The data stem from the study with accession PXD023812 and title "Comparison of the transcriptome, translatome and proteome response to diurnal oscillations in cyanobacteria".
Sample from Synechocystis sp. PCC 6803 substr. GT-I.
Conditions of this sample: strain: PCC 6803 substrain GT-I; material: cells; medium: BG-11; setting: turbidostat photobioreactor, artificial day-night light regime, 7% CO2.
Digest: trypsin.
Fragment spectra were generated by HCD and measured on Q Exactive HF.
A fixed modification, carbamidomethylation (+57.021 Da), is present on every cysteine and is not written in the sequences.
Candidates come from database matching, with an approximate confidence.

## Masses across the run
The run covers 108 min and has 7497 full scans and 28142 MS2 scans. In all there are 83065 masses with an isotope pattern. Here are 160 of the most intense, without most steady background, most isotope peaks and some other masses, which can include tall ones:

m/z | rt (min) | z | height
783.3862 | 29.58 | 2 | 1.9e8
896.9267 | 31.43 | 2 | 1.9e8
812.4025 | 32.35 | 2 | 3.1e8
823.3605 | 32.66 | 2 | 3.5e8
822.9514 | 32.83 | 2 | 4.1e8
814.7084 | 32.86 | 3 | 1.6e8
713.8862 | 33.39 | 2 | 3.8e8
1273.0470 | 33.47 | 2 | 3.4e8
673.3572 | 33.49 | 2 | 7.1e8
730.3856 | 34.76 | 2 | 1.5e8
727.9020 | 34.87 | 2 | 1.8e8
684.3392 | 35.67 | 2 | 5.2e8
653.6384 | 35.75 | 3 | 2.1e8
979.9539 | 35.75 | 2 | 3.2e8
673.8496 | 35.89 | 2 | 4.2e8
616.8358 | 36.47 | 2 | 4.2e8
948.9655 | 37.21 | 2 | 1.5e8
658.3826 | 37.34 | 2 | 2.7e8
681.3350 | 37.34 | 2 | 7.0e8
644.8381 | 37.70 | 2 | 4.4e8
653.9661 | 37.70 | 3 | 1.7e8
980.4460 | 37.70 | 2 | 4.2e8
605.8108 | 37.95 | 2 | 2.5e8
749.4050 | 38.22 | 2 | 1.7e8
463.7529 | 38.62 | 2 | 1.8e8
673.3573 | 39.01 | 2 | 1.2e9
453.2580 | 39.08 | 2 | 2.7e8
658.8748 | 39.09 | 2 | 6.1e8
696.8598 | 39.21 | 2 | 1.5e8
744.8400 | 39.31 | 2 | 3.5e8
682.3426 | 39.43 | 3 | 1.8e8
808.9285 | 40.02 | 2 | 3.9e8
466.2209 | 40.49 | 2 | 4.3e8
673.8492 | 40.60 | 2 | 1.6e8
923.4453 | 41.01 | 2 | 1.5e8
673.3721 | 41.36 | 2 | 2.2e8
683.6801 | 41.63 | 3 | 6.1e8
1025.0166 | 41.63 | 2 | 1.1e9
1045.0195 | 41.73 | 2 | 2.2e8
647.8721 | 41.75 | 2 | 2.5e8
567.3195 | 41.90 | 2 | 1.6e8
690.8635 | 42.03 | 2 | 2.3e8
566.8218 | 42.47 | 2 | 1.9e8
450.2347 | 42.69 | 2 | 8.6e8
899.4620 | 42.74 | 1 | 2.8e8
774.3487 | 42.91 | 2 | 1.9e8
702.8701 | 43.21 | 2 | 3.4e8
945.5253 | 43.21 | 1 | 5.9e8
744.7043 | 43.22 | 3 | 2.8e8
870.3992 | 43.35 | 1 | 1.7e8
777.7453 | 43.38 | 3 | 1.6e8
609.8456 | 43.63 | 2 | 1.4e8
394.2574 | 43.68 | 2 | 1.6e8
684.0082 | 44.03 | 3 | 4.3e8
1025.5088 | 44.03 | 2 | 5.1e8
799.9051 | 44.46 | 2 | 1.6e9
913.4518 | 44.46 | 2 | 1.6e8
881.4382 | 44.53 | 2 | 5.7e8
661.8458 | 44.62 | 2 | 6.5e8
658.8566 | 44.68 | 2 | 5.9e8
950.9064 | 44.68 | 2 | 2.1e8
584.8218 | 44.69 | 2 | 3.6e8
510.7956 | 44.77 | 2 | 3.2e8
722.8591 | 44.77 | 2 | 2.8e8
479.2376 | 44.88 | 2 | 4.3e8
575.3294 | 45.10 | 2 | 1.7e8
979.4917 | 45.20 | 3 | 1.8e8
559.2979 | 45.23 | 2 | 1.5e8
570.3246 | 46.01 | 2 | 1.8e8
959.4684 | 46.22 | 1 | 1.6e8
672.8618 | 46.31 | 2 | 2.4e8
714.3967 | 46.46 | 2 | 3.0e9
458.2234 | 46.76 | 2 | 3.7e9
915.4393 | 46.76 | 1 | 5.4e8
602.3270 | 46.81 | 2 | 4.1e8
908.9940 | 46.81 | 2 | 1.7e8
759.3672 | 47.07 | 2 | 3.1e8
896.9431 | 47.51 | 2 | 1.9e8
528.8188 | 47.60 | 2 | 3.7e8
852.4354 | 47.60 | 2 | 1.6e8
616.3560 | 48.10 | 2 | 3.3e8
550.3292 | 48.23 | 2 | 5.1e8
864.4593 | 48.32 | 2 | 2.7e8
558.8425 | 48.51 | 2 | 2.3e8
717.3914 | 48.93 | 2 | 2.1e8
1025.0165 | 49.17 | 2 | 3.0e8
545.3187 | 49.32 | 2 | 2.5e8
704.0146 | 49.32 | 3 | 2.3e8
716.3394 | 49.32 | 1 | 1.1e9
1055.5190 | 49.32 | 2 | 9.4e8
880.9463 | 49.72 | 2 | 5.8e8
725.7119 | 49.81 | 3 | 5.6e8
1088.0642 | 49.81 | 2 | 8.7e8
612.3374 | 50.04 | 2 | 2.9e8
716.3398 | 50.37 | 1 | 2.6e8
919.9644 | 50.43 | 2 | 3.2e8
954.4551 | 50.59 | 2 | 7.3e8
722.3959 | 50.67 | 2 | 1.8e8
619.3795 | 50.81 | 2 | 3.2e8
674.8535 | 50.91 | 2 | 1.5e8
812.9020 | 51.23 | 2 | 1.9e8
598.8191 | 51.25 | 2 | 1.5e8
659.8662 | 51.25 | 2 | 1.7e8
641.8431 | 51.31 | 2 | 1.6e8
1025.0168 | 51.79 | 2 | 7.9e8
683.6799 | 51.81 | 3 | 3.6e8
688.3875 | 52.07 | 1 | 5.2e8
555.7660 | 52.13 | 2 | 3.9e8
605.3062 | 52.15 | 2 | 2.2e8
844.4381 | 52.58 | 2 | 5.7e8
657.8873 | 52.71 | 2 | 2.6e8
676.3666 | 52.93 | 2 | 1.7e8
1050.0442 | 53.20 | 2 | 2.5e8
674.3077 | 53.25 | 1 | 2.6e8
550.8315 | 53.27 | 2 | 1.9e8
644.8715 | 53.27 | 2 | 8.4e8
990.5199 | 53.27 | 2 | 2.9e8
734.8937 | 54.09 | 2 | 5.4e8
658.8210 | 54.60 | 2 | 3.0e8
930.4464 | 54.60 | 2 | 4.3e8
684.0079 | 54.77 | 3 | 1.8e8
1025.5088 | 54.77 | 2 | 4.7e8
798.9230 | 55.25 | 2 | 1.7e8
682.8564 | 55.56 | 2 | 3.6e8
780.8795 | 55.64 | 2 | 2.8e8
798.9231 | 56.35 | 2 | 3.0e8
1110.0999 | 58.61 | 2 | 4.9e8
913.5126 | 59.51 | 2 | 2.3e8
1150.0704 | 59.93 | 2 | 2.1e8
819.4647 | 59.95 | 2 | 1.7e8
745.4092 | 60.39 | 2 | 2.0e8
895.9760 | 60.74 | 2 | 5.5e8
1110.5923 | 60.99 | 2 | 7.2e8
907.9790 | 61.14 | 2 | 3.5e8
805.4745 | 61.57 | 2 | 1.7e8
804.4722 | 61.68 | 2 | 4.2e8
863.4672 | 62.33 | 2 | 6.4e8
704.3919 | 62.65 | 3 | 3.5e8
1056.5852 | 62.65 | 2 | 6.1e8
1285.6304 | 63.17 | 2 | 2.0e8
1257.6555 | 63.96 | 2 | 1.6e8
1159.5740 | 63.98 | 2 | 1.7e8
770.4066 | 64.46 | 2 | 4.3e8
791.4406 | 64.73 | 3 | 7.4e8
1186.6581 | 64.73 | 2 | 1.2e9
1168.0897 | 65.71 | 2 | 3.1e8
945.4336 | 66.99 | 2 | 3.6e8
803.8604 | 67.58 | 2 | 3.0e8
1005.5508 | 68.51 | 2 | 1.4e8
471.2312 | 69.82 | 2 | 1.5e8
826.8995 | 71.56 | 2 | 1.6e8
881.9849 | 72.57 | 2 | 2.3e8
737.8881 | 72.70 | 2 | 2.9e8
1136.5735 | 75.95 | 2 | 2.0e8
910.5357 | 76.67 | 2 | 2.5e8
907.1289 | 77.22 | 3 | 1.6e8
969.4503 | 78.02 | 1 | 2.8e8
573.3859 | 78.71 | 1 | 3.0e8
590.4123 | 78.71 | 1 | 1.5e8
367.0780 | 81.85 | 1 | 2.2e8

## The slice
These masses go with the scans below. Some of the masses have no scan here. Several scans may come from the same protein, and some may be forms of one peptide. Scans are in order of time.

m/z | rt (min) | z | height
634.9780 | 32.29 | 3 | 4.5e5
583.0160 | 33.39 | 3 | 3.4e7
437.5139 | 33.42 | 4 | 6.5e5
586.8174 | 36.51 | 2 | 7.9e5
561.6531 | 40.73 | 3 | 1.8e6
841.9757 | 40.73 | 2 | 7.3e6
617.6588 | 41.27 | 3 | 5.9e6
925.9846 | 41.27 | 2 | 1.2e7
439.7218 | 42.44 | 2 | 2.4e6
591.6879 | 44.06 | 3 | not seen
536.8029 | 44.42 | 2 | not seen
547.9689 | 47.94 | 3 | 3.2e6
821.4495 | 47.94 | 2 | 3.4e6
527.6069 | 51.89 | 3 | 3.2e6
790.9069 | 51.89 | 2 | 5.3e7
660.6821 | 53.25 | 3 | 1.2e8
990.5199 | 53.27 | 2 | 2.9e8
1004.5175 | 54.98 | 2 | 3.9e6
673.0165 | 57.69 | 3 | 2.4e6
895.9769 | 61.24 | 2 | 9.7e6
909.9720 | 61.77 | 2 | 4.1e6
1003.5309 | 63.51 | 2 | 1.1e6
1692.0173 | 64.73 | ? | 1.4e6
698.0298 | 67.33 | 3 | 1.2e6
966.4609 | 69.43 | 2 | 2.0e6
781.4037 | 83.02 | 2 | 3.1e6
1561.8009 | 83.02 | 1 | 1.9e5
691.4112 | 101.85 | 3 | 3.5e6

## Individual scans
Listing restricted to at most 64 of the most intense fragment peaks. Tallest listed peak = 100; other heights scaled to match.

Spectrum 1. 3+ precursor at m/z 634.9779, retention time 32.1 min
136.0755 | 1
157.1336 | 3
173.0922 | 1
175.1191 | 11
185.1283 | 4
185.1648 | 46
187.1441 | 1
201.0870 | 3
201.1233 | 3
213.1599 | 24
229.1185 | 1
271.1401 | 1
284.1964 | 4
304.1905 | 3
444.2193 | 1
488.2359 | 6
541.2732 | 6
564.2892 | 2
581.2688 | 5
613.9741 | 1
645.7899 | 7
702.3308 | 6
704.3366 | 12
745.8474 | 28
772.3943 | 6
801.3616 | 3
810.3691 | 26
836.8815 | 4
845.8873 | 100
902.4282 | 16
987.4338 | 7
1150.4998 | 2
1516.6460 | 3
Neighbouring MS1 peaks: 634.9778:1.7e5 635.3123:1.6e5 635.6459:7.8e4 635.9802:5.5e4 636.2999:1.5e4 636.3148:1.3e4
Fragment ions:
175.12	y1
444.22	y4
541.27	y5
271.14	y5 2+
704.34	y6
488.24	y8 2+
581.27	y10 2+
645.79	y11 2+
702.33	y12 2+
745.85	y13 2+
810.37	y14 2+
845.89	y15 2+
902.43	y16 2+
213.16	b2
284.20	b3
836.88	y15-H2O 2+
185.16	a2
157.13	internal LA-CO
173.09	internal AE-CO
185.13	internal LA
201.09	internal AE
201.12	internal SI
136.08	immonium Y
Call: VLAESIEADRDYPPGDR
Match probability: 0.99
Source protein: Molybdopterin molybdenumtransferase (moeA, Q55368)

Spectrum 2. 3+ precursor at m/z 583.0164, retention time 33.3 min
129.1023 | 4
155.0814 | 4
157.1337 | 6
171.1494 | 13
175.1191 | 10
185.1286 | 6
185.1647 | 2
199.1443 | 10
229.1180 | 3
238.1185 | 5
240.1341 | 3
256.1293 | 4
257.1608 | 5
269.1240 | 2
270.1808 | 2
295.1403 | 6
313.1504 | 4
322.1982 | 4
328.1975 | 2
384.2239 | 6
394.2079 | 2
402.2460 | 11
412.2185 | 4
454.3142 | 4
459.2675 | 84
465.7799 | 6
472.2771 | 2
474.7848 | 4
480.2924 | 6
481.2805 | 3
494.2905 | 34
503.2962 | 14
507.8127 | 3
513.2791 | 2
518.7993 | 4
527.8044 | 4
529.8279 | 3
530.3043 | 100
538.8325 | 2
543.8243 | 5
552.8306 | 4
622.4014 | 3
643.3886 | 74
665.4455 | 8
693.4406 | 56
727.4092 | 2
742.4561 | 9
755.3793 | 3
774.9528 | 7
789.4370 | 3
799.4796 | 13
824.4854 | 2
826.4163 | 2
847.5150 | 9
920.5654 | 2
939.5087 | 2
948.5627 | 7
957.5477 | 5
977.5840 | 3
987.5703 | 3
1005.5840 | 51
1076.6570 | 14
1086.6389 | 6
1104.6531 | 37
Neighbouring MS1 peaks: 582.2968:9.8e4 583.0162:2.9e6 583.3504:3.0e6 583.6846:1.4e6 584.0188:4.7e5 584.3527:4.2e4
Fragment ions:
175.12	y1
402.25	y4
459.27	y5
530.30	y6
643.39	y7
322.20	y7 2+
742.46	y8
799.48	y9
957.55	y11
527.80	y12 2+
774.95	y17 2+
824.49	y18 2+
199.14	b2
454.31	b4
622.40	b6
693.44	b7
847.52	b9
948.56	b10
474.78	b10 2+
1005.58	b11
503.30	b11 2+
1104.65	b12
552.83	b12 2+
257.16	y2-NH3
328.20	y3-NH3
513.28	y6-NH3
518.80	y12-H2O 2+
465.78	b10-H2O 2+
987.57	b11-H2O
494.29	b11-H2O 2+
1086.64	b12-H2O
543.82	b12-H2O 2+
171.15	a2
665.45	a7
920.57	a10
977.58	a11
1076.66	a12
155.08	internal PG
157.13	internal IA-CO
185.13	internal IA
238.12	internal PGT-H2O
240.13	internal PAA
256.13	internal PGT
270.18	internal GVI
313.15	internal PGTG
394.21	internal PAAPG
412.22	internal PGTGV
Call: VVVRPAAPGTGVIAGGAVR
Match probability: 0.99
Source protein: Small ribosomal subunit protein uS5 (rpsE, P73304)

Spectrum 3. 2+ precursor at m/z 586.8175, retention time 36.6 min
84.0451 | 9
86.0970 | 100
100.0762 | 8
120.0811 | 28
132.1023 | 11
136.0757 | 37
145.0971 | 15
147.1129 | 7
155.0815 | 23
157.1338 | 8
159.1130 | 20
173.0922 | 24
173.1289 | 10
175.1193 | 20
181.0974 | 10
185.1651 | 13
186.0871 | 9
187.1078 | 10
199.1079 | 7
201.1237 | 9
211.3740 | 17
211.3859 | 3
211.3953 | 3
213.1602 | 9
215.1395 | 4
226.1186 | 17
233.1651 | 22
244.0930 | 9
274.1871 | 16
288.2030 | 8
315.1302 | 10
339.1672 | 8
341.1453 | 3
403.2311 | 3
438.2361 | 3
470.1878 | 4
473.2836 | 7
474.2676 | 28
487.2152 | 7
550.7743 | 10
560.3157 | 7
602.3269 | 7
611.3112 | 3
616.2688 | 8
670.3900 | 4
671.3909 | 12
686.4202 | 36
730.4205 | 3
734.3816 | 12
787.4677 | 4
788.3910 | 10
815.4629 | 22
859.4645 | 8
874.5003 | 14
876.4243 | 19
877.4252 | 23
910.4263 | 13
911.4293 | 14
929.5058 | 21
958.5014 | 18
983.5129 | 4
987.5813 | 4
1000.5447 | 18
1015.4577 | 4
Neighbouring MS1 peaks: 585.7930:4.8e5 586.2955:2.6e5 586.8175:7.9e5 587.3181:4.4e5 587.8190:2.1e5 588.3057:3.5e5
Fragment ions:
175.12	y1
274.19	y2
403.23	y3
474.27	y4
686.42	y6
815.46	y7
929.51	y8
1000.54	y9
173.09	b2
487.22	b5
983.51	y9-NH3
155.08	b2-H2O
226.12	b3-H2O
341.15	b4-NH3
470.19	b5-NH3
145.10	a2
185.17	internal VL-CO
186.09	internal AN
213.16	internal VL
244.09	internal NE
315.13	internal ANE
84.05	immonium E-H2O
86.10	immonium L/I
Call: ATANEVLAEVR
Match probability: 0.99
Source protein: Ribulose bisphosphate carboxylase small subunit (cbbS, P54206)

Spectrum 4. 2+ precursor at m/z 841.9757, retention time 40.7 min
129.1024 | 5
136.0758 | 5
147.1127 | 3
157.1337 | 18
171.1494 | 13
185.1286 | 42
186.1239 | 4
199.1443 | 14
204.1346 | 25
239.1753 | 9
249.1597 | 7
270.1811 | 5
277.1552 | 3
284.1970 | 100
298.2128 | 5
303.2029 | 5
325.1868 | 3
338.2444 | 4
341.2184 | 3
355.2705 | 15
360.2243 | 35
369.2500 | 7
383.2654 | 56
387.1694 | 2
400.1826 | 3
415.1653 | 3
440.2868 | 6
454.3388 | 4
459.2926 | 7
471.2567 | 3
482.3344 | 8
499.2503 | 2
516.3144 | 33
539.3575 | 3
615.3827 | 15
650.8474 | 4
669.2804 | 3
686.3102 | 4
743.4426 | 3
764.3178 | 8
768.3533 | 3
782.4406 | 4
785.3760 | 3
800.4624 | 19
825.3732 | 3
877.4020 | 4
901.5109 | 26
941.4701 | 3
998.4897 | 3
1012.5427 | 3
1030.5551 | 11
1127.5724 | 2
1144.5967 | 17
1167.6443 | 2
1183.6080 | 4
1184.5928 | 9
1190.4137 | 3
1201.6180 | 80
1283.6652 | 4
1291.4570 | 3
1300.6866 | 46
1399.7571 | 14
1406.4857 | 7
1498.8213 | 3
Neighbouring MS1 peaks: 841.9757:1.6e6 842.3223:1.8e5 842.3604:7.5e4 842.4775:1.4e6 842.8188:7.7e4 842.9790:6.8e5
Fragment ions:
147.11	y1
204.13	y2
303.20	y3
360.22	y4
459.29	y5
516.31	y6
615.38	y7
743.44	y8
800.46	y9
901.51	y10
1030.56	y11
1144.60	y12
1201.62	y13
1300.69	y14
650.85	y14 2+
1399.76	y15
1498.82	y16
185.13	b2
284.20	b3
383.27	b4
482.33	b5
539.36	b6
782.44	b8
1167.64	b12
129.10	y1-H2O
186.12	y2-H2O
1012.54	y11-H2O
1127.57	y12-NH3
1183.61	y13-H2O
1184.59	y13-NH3
1283.67	y14-NH3
157.13	a2
355.27	a4
454.34	a5
171.15	internal VV-CO
199.14	internal VV
298.21	internal VVV
400.18	internal VGNE
Call: AIVVVGNETGQVGVGVGK
Match probability: 0.99
Source protein: Small ribosomal subunit protein uS5 (rpsE, P73304)

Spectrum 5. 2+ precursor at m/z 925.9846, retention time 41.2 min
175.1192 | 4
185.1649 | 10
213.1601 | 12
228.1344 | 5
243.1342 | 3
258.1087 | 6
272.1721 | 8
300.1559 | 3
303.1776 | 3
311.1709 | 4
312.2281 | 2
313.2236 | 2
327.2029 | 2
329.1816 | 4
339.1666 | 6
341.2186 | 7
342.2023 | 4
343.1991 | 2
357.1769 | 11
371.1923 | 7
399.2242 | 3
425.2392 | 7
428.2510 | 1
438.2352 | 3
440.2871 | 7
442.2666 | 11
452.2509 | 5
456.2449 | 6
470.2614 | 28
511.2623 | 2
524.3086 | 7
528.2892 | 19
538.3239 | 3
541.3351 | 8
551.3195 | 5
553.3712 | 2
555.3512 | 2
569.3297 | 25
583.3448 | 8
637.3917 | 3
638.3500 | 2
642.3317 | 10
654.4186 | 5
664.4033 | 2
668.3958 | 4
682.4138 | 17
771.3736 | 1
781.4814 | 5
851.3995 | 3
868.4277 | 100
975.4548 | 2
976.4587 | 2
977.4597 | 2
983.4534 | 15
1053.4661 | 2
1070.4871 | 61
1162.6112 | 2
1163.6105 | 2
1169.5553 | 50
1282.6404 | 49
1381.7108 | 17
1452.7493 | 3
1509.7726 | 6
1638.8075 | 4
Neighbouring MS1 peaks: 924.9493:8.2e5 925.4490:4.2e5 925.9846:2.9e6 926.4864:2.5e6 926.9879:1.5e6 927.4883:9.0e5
Fragment ions:
175.12	y1
303.18	y2
528.29	y4
642.33	y5
771.37	y6
868.43	y7
983.45	y8
1070.49	y9
1169.56	y10
1282.64	y11
1381.71	y12
1452.75	y13
1509.77	y14
1638.81	y15
213.16	b2
342.20	b3
399.22	b4
470.26	b5
569.33	b6
682.41	b7
781.48	b8
511.26	y4-NH3
851.40	y7-NH3
1053.47	y9-NH3
452.25	b5-H2O
551.32	b6-H2O
664.40	b7-H2O
185.16	a2
442.27	a5
541.34	a6
654.42	a7
228.13	internal GAV
243.13	internal LE
258.11	internal EGA
300.16	internal LEG
312.23	internal VLV
341.22	internal GAVL
357.18	internal EGAV
371.19	internal LEGA
Call: VLEGAVLVSDPENPQQR
Match probability: 0.99
Source protein: Sll1892 protein (sll1892, P74107)

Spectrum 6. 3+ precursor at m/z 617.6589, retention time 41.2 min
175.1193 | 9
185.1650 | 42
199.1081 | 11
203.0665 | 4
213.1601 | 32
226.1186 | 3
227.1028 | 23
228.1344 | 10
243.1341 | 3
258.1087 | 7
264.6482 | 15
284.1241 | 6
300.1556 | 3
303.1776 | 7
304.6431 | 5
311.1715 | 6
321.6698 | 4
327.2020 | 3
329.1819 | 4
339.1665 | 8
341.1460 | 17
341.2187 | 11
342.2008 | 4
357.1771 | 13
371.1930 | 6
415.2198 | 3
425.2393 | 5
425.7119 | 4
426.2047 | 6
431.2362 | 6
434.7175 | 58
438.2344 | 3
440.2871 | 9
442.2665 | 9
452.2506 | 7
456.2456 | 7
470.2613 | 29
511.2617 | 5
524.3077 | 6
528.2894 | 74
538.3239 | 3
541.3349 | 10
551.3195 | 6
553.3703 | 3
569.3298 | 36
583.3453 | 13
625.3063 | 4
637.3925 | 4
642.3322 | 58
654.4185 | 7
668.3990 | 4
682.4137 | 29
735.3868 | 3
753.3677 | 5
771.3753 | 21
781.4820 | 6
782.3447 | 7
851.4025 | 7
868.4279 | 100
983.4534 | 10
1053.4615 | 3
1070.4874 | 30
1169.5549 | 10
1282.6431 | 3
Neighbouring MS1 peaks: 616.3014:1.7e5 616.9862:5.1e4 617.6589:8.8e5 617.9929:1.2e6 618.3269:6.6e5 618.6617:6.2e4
The same neutral mass as scan 5, in a different charge state and at about the same time. Recurring here: that scan's y4, y5, y6, y7, y8, y9, y10 and y11.
Fragment ions:
175.12	y1
303.18	y2
431.24	y3
528.29	y4
264.65	y4 2+
642.33	y5
321.67	y5 2+
771.38	y6
868.43	y7
434.72	y7 2+
983.45	y8
1070.49	y9
1169.55	y10
1282.64	y11
213.16	b2
342.20	b3
470.26	b5
569.33	b6
682.41	b7
781.48	b8
511.26	y4-NH3
625.31	y5-NH3
753.37	y6-H2O
851.40	y7-NH3
425.71	y7-H2O 2+
426.20	y7-NH3 2+
1053.46	y9-NH3
452.25	b5-H2O
551.32	b6-H2O
185.17	a2
442.27	a5
541.33	a6
654.42	a7
199.11	internal PE-CO
203.07	internal SD
226.12	internal PQ
227.10	internal PE
228.13	internal GAV
243.13	internal LE
258.11	internal EGA
300.16	internal LEG
341.15	internal PEN
341.22	internal GAVL
357.18	internal EGAV
371.19	internal LEGA
415.22	internal LVSD
Call: VLEGAVLVSDPENPQQR
Match probability: 0.99
Source protein: Sll1892 protein (sll1892, P74107)

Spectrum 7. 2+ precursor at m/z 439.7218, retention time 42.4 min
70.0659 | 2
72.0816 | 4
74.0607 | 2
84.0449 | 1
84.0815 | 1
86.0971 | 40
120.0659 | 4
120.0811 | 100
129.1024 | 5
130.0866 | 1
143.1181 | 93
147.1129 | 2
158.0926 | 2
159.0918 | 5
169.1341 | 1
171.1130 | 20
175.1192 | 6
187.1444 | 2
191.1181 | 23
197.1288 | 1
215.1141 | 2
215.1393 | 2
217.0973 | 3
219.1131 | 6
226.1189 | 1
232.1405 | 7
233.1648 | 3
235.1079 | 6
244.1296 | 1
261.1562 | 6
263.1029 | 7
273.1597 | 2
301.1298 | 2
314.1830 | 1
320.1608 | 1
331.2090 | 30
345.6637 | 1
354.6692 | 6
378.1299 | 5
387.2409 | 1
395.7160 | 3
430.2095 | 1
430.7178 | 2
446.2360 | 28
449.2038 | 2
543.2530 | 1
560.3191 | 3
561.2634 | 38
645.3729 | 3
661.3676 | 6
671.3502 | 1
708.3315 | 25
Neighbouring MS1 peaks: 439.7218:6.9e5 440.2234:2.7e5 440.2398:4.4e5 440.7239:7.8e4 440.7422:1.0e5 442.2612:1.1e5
Fragment ions:
175.12	y1
232.14	y2
331.21	y3
446.24	y4
561.26	y5
708.33	y6
354.67	y6 2+
171.11	b2
158.09	y1-NH3
215.11	y2-NH3
314.18	y3-NH3
543.25	y5-H2O
345.66	y6-H2O 2+
143.12	a2
430.72	p-H2O 2+
235.11	internal FD-CO
263.10	internal FD
378.13	internal FDD
72.08	immonium V
86.10	immonium L/I
120.08	immonium F
Call: GLFDDVGR
Match probability: 0.99
Source protein: Sll0162 protein (sll0162, Q55564)

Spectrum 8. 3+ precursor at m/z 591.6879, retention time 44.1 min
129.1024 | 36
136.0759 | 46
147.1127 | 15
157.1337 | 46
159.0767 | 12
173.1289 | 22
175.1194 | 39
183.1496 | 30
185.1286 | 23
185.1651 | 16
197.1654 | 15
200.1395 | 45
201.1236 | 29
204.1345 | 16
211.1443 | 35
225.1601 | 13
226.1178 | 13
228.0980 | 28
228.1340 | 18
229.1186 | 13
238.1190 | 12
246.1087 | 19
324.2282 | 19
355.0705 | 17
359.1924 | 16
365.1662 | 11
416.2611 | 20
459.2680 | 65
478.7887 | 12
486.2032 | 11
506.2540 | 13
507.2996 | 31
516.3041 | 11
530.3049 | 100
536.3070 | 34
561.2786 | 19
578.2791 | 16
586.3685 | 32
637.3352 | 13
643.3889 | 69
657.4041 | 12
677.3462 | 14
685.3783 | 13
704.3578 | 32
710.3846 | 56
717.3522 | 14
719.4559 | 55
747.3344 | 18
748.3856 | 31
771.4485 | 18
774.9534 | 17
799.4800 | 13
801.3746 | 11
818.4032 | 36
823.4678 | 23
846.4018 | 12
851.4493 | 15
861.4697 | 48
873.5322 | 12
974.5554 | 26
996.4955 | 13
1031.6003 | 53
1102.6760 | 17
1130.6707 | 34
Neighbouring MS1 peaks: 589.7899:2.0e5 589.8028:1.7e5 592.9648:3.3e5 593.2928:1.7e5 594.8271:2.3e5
Compared with scan 2, this peptide measures about 26.01 Da heavier. Shared peaks include that scan's y1, y5, y6, y7, y9 and y17 2+. Moved by the same mass, divided by the ion's charge: that scan's b2 to 225.16, b7 to 719.46, b9 to 873.53, b11 to 1031.60, b11 2+ to 516.30.
Fragment ions:
175.12	y1
459.27	y5
530.30	y6
643.39	y7
799.48	y9
774.95	y17 2+
225.16	b2
324.23	b3
719.46	b7
873.53	b9
1031.60	b11
516.30	b11 2+
1130.67	b12
478.79	b10-H2O 2+
507.30	b11-H2O 2+
197.17	a2
1102.68	a12
226.12	internal APG
228.13	internal GAV
Call: [+26.0157]-VVVRPAAPGTGVIAGGAVR
Match probability: 0.70
Source protein: Small ribosomal subunit protein uS5 (rpsE, P73304), if the peptide is right

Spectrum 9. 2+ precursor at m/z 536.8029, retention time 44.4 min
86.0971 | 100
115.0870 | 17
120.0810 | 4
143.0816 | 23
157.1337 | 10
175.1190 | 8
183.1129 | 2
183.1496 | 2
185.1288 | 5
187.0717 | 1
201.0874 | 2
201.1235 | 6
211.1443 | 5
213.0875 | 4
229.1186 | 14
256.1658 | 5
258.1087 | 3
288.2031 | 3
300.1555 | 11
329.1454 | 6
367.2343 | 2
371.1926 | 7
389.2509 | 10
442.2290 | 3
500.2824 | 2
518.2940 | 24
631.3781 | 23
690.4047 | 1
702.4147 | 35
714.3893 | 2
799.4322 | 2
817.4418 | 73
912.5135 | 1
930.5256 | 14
Fragment ions:
175.12	y1
288.20	y2
389.25	y3
518.29	y4
631.38	y5
702.41	y6
817.44	y7
930.53	y8
143.08	b2
256.17	b3
371.19	b4
442.23	b5
500.28	y4-H2O
799.43	y7-H2O
912.51	y8-H2O
115.09	a2
157.13	internal AI-CO
185.13	internal AI
187.07	internal N[+0.9840]A
201.12	internal IN[+0.9840]-CO
229.12	internal IN[+0.9840]
300.16	internal AIN[+0.9840]
86.10	immonium L/I
Call: AAIN[+0.9840]ALETLR
Match probability: 0.99
Source protein: Small ribosomal subunit protein uS5 (rpsE, P73304)

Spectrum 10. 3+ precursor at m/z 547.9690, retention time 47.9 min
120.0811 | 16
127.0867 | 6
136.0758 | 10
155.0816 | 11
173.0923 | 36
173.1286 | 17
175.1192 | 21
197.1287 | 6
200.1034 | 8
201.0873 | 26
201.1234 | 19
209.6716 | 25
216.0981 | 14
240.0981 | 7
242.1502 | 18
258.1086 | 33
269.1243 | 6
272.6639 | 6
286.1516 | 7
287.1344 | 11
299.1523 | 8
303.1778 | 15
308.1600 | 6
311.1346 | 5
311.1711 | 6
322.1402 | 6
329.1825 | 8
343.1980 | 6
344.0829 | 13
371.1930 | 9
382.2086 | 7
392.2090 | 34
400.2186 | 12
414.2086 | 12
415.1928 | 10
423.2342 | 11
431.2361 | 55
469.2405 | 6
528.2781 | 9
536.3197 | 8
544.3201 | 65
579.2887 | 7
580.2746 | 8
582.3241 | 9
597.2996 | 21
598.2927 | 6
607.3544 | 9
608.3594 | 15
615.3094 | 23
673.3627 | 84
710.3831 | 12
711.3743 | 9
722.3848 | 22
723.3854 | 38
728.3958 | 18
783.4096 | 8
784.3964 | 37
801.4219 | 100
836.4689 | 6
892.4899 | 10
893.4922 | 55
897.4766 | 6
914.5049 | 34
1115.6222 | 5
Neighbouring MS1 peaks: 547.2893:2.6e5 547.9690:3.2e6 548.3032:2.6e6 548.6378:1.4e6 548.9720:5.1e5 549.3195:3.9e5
Fragment ions:
175.12	y1
303.18	y2
431.24	y3
544.32	y4
272.66	y4 2+
673.36	y5
801.42	y6
914.50	y7
201.12	b2
329.18	b3
400.22	b4
528.28	b5
615.31	b6
728.40	b7
286.15	y2-NH3
414.21	y3-NH3
783.41	y6-H2O
784.40	y6-NH3
392.21	y6-H2O 2+
897.48	y7-NH3
311.17	b3-H2O
382.21	b4-H2O
597.30	b6-H2O
710.38	b7-H2O
711.37	b7-NH3
173.13	a2
200.10	internal QA
216.10	internal SQ
242.15	internal LQ
269.12	internal SQA-H2O
287.13	internal SQA
415.19	internal SQAQ
Call: ISQAQSLLQEIQQR
Match probability: 0.99
Source protein: Sll0162 protein (sll0162, Q55564)
Further peaks fit a co-eluting peptide: AEGLDAIFTR, 2+, precursor 546.79. Ions: b2 201.09, b3 258.11, b4 371.19, y3 423.23, y4 536.32, y5 607.35, y6 722.38, y8 892.49

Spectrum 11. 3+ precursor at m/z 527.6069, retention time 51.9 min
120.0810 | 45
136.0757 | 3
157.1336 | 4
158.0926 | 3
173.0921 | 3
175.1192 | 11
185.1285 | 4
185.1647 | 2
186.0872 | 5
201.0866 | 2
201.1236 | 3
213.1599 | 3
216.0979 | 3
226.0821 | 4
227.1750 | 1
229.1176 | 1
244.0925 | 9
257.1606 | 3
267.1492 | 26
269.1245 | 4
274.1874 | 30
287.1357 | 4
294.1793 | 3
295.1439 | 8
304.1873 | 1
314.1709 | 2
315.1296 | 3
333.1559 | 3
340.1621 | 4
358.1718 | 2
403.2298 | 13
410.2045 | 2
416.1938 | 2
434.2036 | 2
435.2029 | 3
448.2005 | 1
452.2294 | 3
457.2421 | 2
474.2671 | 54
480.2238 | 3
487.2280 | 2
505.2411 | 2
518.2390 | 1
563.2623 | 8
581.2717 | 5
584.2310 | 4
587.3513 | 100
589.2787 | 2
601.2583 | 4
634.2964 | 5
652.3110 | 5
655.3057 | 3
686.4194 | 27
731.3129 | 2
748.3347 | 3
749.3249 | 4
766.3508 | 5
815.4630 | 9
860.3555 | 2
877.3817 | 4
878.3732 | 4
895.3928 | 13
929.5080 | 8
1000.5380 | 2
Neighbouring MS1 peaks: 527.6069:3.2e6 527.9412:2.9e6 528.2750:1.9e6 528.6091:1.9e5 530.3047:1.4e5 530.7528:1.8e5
Relative to scan 3, the neutral mass is about 408.18 Da heavier. Recurring here: that scan's y1, y2, y3, y4, y6, y7, y8 and y9. Shifted by that mass: scan 3's b2 to 581.27 (b6 here), b5 to 895.39 (b9 here).
Fragment ions:
175.12	y1
274.19	y2
403.23	y3
474.27	y4
587.35	y5
294.18	y5 2+
686.42	y6
815.46	y7
929.51	y8
1000.54	y9
295.14	b2
480.22	b5
581.27	b6
652.31	b7
766.35	b8
895.39	b9
158.09	y1-NH3
257.16	y2-NH3
457.24	y4-NH3
563.26	b6-H2O
634.30	b7-H2O
748.33	b8-H2O
749.32	b8-NH3
877.38	b9-H2O
878.37	b9-NH3
267.15	a2
452.23	a5
157.13	internal LA-CO
173.09	internal AT
185.13	internal LA
185.16	internal VL-CO
186.09	internal AN
201.09	internal AE
201.12	internal EV-CO
213.16	internal VL
216.10	internal NE-CO
226.08	internal NE-H2O
229.12	internal EV
244.09	internal NE
269.12	internal TAN-H2O
287.14	internal TAN
314.17	internal LAE
315.13	internal ANE
333.16	internal FGGA
358.17	internal ATAN
120.08	immonium F
Call: FFGGATANEVLAEVR
Match probability: 0.99
Source protein: Ribulose bisphosphate carboxylase small subunit (cbbS, P54206)

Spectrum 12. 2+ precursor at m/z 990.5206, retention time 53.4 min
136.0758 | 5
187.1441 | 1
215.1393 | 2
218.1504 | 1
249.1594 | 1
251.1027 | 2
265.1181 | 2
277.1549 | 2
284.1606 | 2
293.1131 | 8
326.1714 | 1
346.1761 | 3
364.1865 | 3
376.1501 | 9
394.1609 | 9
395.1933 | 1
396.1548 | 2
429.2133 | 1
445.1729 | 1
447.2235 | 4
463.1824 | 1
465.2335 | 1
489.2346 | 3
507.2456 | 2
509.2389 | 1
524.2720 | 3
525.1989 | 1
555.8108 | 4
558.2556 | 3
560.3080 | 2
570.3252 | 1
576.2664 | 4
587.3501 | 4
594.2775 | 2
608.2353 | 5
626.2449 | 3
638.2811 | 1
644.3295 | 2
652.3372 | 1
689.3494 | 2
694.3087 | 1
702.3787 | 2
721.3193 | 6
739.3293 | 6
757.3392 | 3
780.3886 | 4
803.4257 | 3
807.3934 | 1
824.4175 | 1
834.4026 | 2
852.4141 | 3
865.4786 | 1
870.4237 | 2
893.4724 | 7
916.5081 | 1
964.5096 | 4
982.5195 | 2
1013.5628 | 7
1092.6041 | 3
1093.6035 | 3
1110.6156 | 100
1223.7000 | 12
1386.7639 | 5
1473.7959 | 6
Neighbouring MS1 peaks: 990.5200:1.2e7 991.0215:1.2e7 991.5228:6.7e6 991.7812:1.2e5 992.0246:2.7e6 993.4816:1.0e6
Fragment ions:
218.15	y2
587.35	y5
702.38	y6
803.43	y7
916.51	y8
1013.56	y9
1110.62	y10
555.81	y10 2+
1223.70	y11
1386.76	y12
1473.80	y13
293.11	b2
394.16	b3
507.25	b4
594.28	b5
757.34	b6
870.42	b7
570.33	y5-NH3
1092.60	y10-H2O
376.15	b3-H2O
489.23	b4-H2O
576.27	b5-H2O
739.33	b6-H2O
852.41	b7-H2O
265.12	a2
187.14	internal TL-CO
215.14	internal TL
249.16	internal YL-CO
251.10	internal SY
277.15	internal YL
346.18	internal LSY-H2O
364.19	internal LSY
465.23	internal TLSY
524.27	internal PPLTD
136.08	immonium Y
1093.60	y10-H2O iso1
Call: YETLSYLPPLTDQQIAK
Match probability: 0.99
Source protein: Ribulose bisphosphate carboxylase small subunit (cbbS, P54206)

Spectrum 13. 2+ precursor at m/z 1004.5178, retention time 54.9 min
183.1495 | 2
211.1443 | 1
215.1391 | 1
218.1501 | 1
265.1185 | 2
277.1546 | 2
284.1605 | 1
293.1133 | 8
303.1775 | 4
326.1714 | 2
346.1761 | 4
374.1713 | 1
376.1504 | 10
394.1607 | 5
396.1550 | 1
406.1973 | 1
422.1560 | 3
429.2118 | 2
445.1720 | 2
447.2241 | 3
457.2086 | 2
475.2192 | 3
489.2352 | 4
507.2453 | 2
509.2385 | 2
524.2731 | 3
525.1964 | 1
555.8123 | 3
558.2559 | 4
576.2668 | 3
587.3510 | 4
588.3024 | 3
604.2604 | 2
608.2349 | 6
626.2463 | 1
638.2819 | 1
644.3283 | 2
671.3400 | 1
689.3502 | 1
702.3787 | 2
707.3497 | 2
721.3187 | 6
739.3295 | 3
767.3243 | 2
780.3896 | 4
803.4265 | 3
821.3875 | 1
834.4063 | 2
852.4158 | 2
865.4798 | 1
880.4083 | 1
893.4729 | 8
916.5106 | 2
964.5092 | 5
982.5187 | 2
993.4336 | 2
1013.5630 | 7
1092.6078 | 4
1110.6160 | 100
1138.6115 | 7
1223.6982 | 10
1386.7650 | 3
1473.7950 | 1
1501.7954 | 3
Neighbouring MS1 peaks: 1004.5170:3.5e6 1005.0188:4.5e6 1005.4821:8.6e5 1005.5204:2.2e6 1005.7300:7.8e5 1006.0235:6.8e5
Compared with scan 12, the neutral mass is about 27.99 Da heavier. Recurring here: that scan's y6, y7, y8, y9, y10, y10 2+, y11 and y12. Shifted by that mass: that scan's y13 to 1501.80.
Fragment ions:
218.15	y2
587.35	y5
702.38	y6
803.43	y7
916.51	y8
1013.56	y9
1110.62	y10
555.81	y10 2+
1223.70	y11
1386.77	y12
1501.80	y13
293.11	b2
394.16	b3
507.25	b4
1092.61	y10-H2O
376.15	b3-H2O
489.24	b4-H2O
604.26	b5-H2O
767.32	b6-H2O
880.41	b7-H2O
265.12	a2
183.15	internal LP-CO
211.14	internal LP
215.14	internal TL
277.15	internal YL
524.27	internal PPLTD
Call: YETLS[+27.9949]YLPPLTDQQIAK
Match probability: 0.90
Source protein: Ribulose bisphosphate carboxylase small subunit (cbbS, P54206)

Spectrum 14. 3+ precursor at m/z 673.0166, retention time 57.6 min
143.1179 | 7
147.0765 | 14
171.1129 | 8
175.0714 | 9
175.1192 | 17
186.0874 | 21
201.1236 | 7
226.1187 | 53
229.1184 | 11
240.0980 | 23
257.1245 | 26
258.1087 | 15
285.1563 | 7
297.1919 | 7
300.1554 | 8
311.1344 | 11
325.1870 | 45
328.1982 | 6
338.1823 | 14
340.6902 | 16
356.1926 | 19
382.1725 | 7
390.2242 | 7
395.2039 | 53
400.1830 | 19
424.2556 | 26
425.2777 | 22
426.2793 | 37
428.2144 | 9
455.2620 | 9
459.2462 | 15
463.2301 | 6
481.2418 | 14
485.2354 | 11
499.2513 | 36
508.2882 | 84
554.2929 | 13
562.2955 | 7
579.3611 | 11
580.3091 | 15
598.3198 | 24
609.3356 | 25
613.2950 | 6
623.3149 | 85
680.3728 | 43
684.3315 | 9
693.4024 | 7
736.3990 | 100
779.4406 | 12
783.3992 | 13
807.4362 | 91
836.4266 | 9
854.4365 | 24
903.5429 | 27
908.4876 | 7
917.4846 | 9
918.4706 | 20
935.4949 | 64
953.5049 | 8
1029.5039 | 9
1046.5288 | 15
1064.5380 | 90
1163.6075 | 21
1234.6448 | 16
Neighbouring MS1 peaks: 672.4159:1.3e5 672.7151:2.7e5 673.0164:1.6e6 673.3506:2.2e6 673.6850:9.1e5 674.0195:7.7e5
Fragment ions:
175.12	y1
338.18	y2
395.20	y3
508.29	y4
623.31	y5
736.40	y6
807.44	y7
935.49	y8
1064.54	y9
1163.61	y10
1234.64	y11
175.07	b2
400.18	b4
499.25	b5
598.32	b6
783.40	b8
854.44	b9
953.50	b10
917.48	y8-H2O
918.47	y8-NH3
459.25	y8-H2O 2+
1046.53	y9-H2O
382.17	b4-H2O
481.24	b5-H2O
580.31	b6-H2O
836.43	b9-H2O
147.08	a2
143.12	internal AV-CO
171.11	internal AV
186.09	internal GQ
201.12	internal VE-CO
226.12	internal PQ
229.12	internal VE
240.10	internal EQ-H2O
257.12	internal GQA
258.11	internal EQ
285.16	internal VGQ
300.16	internal AVE
325.19	internal PQV
356.19	internal VGQA
424.26	internal PQVV
428.21	internal QAVE
609.34	internal PQVVGQ
Call: SSPQVVGQAVEQALDLGYR
Match probability: 0.99
Source protein: Aldo/keto reductase slr0942 (slr0942, P74308)

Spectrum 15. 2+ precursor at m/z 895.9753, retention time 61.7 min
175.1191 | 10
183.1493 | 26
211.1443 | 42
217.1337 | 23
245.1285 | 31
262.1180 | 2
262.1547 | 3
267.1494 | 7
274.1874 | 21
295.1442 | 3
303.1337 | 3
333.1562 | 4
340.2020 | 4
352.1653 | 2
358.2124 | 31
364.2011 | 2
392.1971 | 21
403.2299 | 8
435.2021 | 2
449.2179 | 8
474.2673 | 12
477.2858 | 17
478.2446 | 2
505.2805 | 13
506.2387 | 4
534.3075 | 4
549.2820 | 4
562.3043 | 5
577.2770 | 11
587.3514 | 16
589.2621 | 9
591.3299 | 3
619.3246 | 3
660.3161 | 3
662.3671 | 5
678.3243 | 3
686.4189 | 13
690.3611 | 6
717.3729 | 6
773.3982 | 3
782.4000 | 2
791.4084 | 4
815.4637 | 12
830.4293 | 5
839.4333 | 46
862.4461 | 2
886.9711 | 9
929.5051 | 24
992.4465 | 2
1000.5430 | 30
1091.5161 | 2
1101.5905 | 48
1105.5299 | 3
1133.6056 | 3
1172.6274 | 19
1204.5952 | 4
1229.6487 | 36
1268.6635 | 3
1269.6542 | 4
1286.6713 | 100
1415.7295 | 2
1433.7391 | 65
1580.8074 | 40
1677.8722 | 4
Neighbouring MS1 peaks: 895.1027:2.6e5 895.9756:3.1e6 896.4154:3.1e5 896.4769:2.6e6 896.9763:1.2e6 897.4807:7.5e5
Against scan 11, this peptide measures about 210.14 Da heavier. Shared peaks include scan 11's y2, y3, y4, y5, y6, y7, y8 and y9. Shifted by that mass: scan 11's b2 to 505.28 (b4 here), b5 to 690.36 (b7 here), b6 to 791.41 (b8 here), b7 to 862.45 (b9 here), b9 to 1105.53 (b11 here).
Fragment ions:
175.12	y1
274.19	y2
403.23	y3
474.27	y4
587.35	y5
686.42	y6
815.46	y7
929.51	y8
1000.54	y9
1101.59	y10
1172.63	y11
1229.65	y12
1286.67	y13
1433.74	y14
717.37	y14 2+
1580.81	y15
1677.87	y16
839.43	y16 2+
211.14	b2
358.21	b3
505.28	b4
562.30	b5
619.32	b6
690.36	b7
791.41	b8
862.45	b9
1105.53	b11
1204.60	b12
1268.66	y13-H2O
1269.65	y13-NH3
1415.73	y14-H2O
782.40	y15-NH3 2+
830.43	y16-H2O 2+
340.20	b3-H2O
773.40	b8-H2O
183.15	a2
477.29	a4
534.31	a5
591.33	a6
662.37	a7
886.97	p-H2O 2+
217.13	internal PF-CO
245.13	internal PF
262.12	internal FGG
267.15	internal FF-CO
295.14	internal FF
333.16	internal FGGA
352.17	internal FFG
392.20	internal PFF
449.22	internal PFFG
506.24	internal PFFGG
577.28	internal PFFGGA
Call: LPFFGGATANEVLAEVR
Match probability: 0.99
Source protein: Ribulose bisphosphate carboxylase small subunit (cbbS, P54206)

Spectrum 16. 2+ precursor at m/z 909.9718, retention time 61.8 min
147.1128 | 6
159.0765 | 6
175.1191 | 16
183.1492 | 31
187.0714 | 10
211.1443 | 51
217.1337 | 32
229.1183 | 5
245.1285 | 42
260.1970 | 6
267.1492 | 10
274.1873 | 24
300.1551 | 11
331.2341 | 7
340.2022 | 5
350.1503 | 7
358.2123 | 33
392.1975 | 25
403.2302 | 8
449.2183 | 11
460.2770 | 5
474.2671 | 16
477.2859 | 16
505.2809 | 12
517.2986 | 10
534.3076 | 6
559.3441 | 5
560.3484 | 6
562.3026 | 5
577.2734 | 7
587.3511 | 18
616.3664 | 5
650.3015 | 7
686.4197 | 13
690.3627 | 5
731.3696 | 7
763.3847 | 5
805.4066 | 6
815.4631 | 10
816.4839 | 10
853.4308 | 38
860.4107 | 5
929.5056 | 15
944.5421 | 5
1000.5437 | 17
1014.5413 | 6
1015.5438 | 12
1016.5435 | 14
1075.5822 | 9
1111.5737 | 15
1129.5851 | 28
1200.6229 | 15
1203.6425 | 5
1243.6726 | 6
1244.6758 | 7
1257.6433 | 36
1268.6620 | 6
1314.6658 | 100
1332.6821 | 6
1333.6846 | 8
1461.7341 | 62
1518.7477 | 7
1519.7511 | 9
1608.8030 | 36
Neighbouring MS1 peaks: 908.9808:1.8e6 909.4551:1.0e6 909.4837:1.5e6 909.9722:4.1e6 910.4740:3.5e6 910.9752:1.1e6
Against scan 15, the neutral mass is about 27.99 Da heavier. Recurring here: that scan's y2, y3, y4, y5, y6, y7, y8 and y9. Shifted by that mass: that scan's y10 to 1129.59, y11 to 1200.62, y12 to 1257.64, y13 to 1314.67, y14 to 1461.73.
Fragment ions:
175.12	y1
274.19	y2
403.23	y3
474.27	y4
587.35	y5
686.42	y6
815.46	y7
929.51	y8
1000.54	y9
1129.59	y10
1200.62	y11
1257.64	y12
1314.67	y13
1461.73	y14
731.37	y14 2+
1608.80	y15
853.43	y16 2+
211.14	b2
358.21	b3
505.28	b4
562.30	b5
690.36	b7
1111.57	y10-H2O
340.20	b3-H2O
183.15	a2
477.29	a4
534.31	a5
217.13	internal PF-CO
229.12	internal EV
245.13	internal PF
300.16	internal AEV
392.20	internal PFF
449.22	internal PFFG
577.27	internal PFFGGA
Call: LPFFGGAT[+27.9949]ANEVLAEVR
Match probability: 0.90
Source protein: Ribulose bisphosphate carboxylase small subunit (cbbS, P54206)

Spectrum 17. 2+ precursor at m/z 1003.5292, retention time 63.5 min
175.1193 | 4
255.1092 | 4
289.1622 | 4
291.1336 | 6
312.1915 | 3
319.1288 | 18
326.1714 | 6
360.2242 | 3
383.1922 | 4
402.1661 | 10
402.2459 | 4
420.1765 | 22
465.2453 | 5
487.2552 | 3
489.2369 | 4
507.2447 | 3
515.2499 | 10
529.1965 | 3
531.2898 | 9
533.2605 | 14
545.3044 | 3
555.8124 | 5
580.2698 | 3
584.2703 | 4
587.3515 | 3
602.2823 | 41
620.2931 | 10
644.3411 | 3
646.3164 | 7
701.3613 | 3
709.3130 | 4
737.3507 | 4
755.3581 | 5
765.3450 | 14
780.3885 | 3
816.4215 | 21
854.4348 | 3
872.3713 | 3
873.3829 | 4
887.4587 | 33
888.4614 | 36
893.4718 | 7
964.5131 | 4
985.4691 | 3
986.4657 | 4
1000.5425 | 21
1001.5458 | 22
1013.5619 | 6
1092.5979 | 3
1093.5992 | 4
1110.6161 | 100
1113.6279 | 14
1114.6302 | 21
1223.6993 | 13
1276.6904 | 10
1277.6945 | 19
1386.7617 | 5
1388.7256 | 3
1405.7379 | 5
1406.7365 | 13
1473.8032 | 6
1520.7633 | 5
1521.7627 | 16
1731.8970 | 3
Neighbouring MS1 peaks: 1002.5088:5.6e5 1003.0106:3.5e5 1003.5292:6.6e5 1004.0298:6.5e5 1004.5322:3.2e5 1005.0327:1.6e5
Relative to scan 12, the neutral mass is about 26.02 Da heavier. Shared peaks include scan 12's y5, y9, y10, y10 2+, y11, y12 and y13. Moved by the same mass: scan 12's b2 to 319.13, b3 to 420.18, b4 to 533.26, b5 to 620.29.
Fragment ions:
587.35	y5
1013.56	y9
1110.62	y10
555.81	y10 2+
1223.70	y11
1386.76	y12
1473.80	y13
319.13	b2
420.18	b3
533.26	b4
620.29	b5
1092.60	y10-H2O
402.17	b3-H2O
515.25	b4-H2O
602.28	b5-H2O
765.35	b6-H2O
291.13	a2
312.19	internal PLT
1093.60	y10-H2O iso1
Call: [+26.0157]-YETLSYLPPLTDQQIAK
Match probability: 0.90
Source protein: Ribulose bisphosphate carboxylase small subunit (cbbS, P54206)

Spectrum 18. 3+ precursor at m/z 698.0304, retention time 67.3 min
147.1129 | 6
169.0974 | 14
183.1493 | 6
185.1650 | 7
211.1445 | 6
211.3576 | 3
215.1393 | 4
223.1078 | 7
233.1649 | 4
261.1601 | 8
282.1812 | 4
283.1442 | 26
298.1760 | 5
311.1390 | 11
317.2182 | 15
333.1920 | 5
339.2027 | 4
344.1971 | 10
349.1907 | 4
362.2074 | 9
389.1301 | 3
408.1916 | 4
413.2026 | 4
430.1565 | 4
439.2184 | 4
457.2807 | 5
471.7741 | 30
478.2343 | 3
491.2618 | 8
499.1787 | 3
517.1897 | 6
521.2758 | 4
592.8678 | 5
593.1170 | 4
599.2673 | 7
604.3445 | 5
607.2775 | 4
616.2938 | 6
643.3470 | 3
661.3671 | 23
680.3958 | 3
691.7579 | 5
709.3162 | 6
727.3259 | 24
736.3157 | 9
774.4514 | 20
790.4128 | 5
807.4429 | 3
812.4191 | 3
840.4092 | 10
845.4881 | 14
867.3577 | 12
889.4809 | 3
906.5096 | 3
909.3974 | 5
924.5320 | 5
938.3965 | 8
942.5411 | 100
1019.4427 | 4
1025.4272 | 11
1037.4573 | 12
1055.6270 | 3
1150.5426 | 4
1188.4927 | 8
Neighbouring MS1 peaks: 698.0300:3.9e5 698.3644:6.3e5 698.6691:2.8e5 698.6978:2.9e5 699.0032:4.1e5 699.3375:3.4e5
Fragment ions:
147.11	y1
333.19	y2
491.26	y4
604.34	y5
661.37	y6
774.45	y7
845.49	y8
942.54	y9
471.77	y9 2+
1055.63	y10
311.14	b2
408.19	b3
521.28	b4
909.40	b8
1037.46	b9
1150.54	b10
924.53	y9-H2O
1019.44	b9-H2O
283.14	a2
169.10	internal PA
183.15	internal PL-CO
211.14	internal PL
282.18	internal IPA
298.18	internal PLS
339.20	internal QIP
389.13	internal SN[+0.9840]GE
413.20	internal PLSN[+0.9840]
430.16	internal N[+0.9840]GEQ
599.27	internal PLSN[+0.9840]GE
Call: YFPLSN[+0.9840]GEQIPALGLGTWK
Match probability: 0.95
Source protein: Aldo/keto reductase slr0942 (slr0942, P74308)

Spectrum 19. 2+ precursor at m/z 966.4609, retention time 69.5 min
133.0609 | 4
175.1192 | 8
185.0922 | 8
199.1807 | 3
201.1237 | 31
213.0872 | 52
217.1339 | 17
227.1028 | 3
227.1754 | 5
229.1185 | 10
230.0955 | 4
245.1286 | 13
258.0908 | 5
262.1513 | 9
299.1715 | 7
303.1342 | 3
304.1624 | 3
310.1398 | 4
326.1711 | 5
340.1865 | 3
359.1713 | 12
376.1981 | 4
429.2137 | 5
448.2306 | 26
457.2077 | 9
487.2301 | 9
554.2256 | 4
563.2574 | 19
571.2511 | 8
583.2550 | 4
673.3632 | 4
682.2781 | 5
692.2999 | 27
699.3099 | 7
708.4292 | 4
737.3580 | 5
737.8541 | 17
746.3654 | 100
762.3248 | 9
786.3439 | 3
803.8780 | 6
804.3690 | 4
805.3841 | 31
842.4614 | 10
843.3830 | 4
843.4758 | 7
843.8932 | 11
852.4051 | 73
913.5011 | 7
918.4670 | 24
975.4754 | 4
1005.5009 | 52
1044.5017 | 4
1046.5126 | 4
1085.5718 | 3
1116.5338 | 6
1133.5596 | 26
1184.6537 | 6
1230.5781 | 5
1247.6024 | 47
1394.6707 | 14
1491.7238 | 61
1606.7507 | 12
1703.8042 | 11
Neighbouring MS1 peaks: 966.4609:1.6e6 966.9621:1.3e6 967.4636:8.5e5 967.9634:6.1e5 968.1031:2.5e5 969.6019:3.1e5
Fragment ions:
175.12	y1
262.15	y2
448.23	y3
563.26	y4
692.30	y5
805.38	y6
918.47	y7
1005.50	y8
1133.56	y9
1247.60	y10
1394.67	y11
1491.72	y12
746.37	y12 2+
1606.75	y13
803.88	y13 2+
1703.80	y14
852.41	y14 2+
229.12	b2
326.17	b3
1116.53	y9-NH3
1230.58	y10-NH3
737.36	y12-H2O 2+
737.85	y12-NH3 2+
843.89	y14-NH3 2+
201.12	a2
185.09	internal PD-CO
199.18	internal LL-CO
213.09	internal PD
217.13	internal PF-CO
227.18	internal LL
245.13	internal PF
310.14	internal PDP
359.17	internal PFN
457.21	internal PDPF
487.23	internal PFNQ
571.25	internal PDPFN
699.31	internal PDPFNQ
Call: DLPDPFNQSLLEDWSR
Match probability: 0.99
Source protein: Slr1272 protein (slr1272, P74184)

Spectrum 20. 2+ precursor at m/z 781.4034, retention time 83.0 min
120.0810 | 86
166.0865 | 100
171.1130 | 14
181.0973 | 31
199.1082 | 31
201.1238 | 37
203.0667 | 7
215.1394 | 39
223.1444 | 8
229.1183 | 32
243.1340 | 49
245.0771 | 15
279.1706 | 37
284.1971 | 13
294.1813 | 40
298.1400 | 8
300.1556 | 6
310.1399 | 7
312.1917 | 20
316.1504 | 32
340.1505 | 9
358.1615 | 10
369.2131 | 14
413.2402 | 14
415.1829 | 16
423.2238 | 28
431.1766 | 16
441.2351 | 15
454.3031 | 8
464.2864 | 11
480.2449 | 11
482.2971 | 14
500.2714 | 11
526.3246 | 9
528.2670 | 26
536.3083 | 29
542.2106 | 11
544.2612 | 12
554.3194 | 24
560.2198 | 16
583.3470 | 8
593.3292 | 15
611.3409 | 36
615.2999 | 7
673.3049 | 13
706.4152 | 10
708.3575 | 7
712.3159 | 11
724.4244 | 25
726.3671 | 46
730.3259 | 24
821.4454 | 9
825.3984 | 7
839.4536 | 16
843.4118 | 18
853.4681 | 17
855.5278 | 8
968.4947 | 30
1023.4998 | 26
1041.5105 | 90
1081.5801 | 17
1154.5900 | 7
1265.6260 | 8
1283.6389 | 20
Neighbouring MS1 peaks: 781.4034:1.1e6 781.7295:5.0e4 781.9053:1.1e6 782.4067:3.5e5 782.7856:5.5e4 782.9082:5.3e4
Fragment ions:
166.09	y1
279.17	y2
243.13	b2
441.24	b4
554.32	b5
611.34	b6
724.42	b7
853.47	b8
968.49	b9
1081.58	b10
1283.64	b12
423.22	b4-H2O
536.31	b5-H2O
593.33	b6-H2O
706.42	b7-H2O
1265.63	b12-H2O
215.14	a2
312.19	a3
413.24	a4
526.32	a5
583.35	a6
171.11	internal IG
181.10	internal PT-H2O
199.11	internal PT
201.12	internal LS
203.07	internal SD
229.12	internal DL
245.08	internal ED
284.20	internal IGL
298.14	internal DLS-H2O
300.16	internal GLE
316.15	internal DLS
340.15	internal LED-H2O
358.16	internal LED
369.21	internal PTIG
415.18	internal GLED
431.18	internal DLSD
482.30	internal PTIGL
120.08	immonium F
Call: LEPTIGLEDLSDLF
Match probability: 0.99
Source protein: Slr0145 protein (slr0145, P74444)

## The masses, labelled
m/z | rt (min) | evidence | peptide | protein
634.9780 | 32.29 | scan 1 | VLAESIEADRDYPPGDR | moeA
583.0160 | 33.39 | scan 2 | VVVRPAAPGTGVIAGGAVR | rpsE
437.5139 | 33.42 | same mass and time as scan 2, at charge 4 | VVVRPAAPGTGVIAGGAVR | rpsE
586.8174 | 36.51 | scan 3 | ATANEVLAEVR | cbbS
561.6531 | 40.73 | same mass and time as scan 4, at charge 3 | AIVVVGNETGQVGVGVGK | rpsE
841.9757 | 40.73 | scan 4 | AIVVVGNETGQVGVGVGK | rpsE
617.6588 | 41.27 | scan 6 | VLEGAVLVSDPENPQQR | Sll1892 protein (P74107)
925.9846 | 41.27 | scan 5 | VLEGAVLVSDPENPQQR | Sll1892 protein (P74107)
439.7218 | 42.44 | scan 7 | GLFDDVGR | Sll0162 protein (Q55564)
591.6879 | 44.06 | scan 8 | [+26.0157]-VVVRPAAPGTGVIAGGAVR (uncertain) | rpsE, if the peptide is right
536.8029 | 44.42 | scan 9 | AAIN[+0.9840]ALETLR | rpsE
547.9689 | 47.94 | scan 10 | ISQAQSLLQEIQQR | Sll0162 protein (Q55564)
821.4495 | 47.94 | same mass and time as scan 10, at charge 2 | ISQAQSLLQEIQQR | Sll0162 protein (Q55564)
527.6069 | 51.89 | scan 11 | FFGGATANEVLAEVR | cbbS
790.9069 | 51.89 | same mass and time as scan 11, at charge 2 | FFGGATANEVLAEVR | cbbS
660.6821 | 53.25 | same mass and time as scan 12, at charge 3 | YETLSYLPPLTDQQIAK | cbbS
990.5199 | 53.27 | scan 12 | YETLSYLPPLTDQQIAK | cbbS
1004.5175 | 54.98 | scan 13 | YETLS[+27.9949]YLPPLTDQQIAK | cbbS
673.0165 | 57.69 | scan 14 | SSPQVVGQAVEQALDLGYR | slr0942
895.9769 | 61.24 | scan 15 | LPFFGGATANEVLAEVR | cbbS
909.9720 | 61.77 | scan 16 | LPFFGGAT[+27.9949]ANEVLAEVR | cbbS
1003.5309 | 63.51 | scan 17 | [+26.0157]-YETLSYLPPLTDQQIAK | cbbS
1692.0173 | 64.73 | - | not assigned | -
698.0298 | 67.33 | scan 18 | YFPLSN[+0.9840]GEQIPALGLGTWK | slr0942
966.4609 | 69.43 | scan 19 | DLPDPFNQSLLEDWSR | Slr1272 protein (P74184)
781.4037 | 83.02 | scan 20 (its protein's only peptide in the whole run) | LEPTIGLEDLSDLF | Slr0145 protein (P74444) (rests on one peptide)
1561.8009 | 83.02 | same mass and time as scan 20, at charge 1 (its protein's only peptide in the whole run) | LEPTIGLEDLSDLF | Slr0145 protein (P74444) (rests on one peptide)
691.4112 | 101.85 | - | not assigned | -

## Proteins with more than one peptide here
- Scans 2, 4 and 9: 3 peptides of Small ribosomal subunit protein uS5 (rpsE, P73304). These scans cover residues 41-58, 101-119 and 146-155 of its 173 residues. Scan 8 may belong here too.
- Scans 3, 11, 12, 13, 15, 16 and 17: 4 peptides of Ribulose bisphosphate carboxylase small subunit (cbbS, P54206). These scans cover residues 10-26 and 58-74 of its 113 residues.
- Scans 7 and 10: 2 peptides of Sll0162 protein (sll0162, Q55564). These scans cover residues 2-9 and 113-126 of its 194 residues.
- Scans 14 and 18: 2 peptides of Aldo/keto reductase slr0942 (slr0942, P74308). These scans cover residues 12-49 of its 327 residues.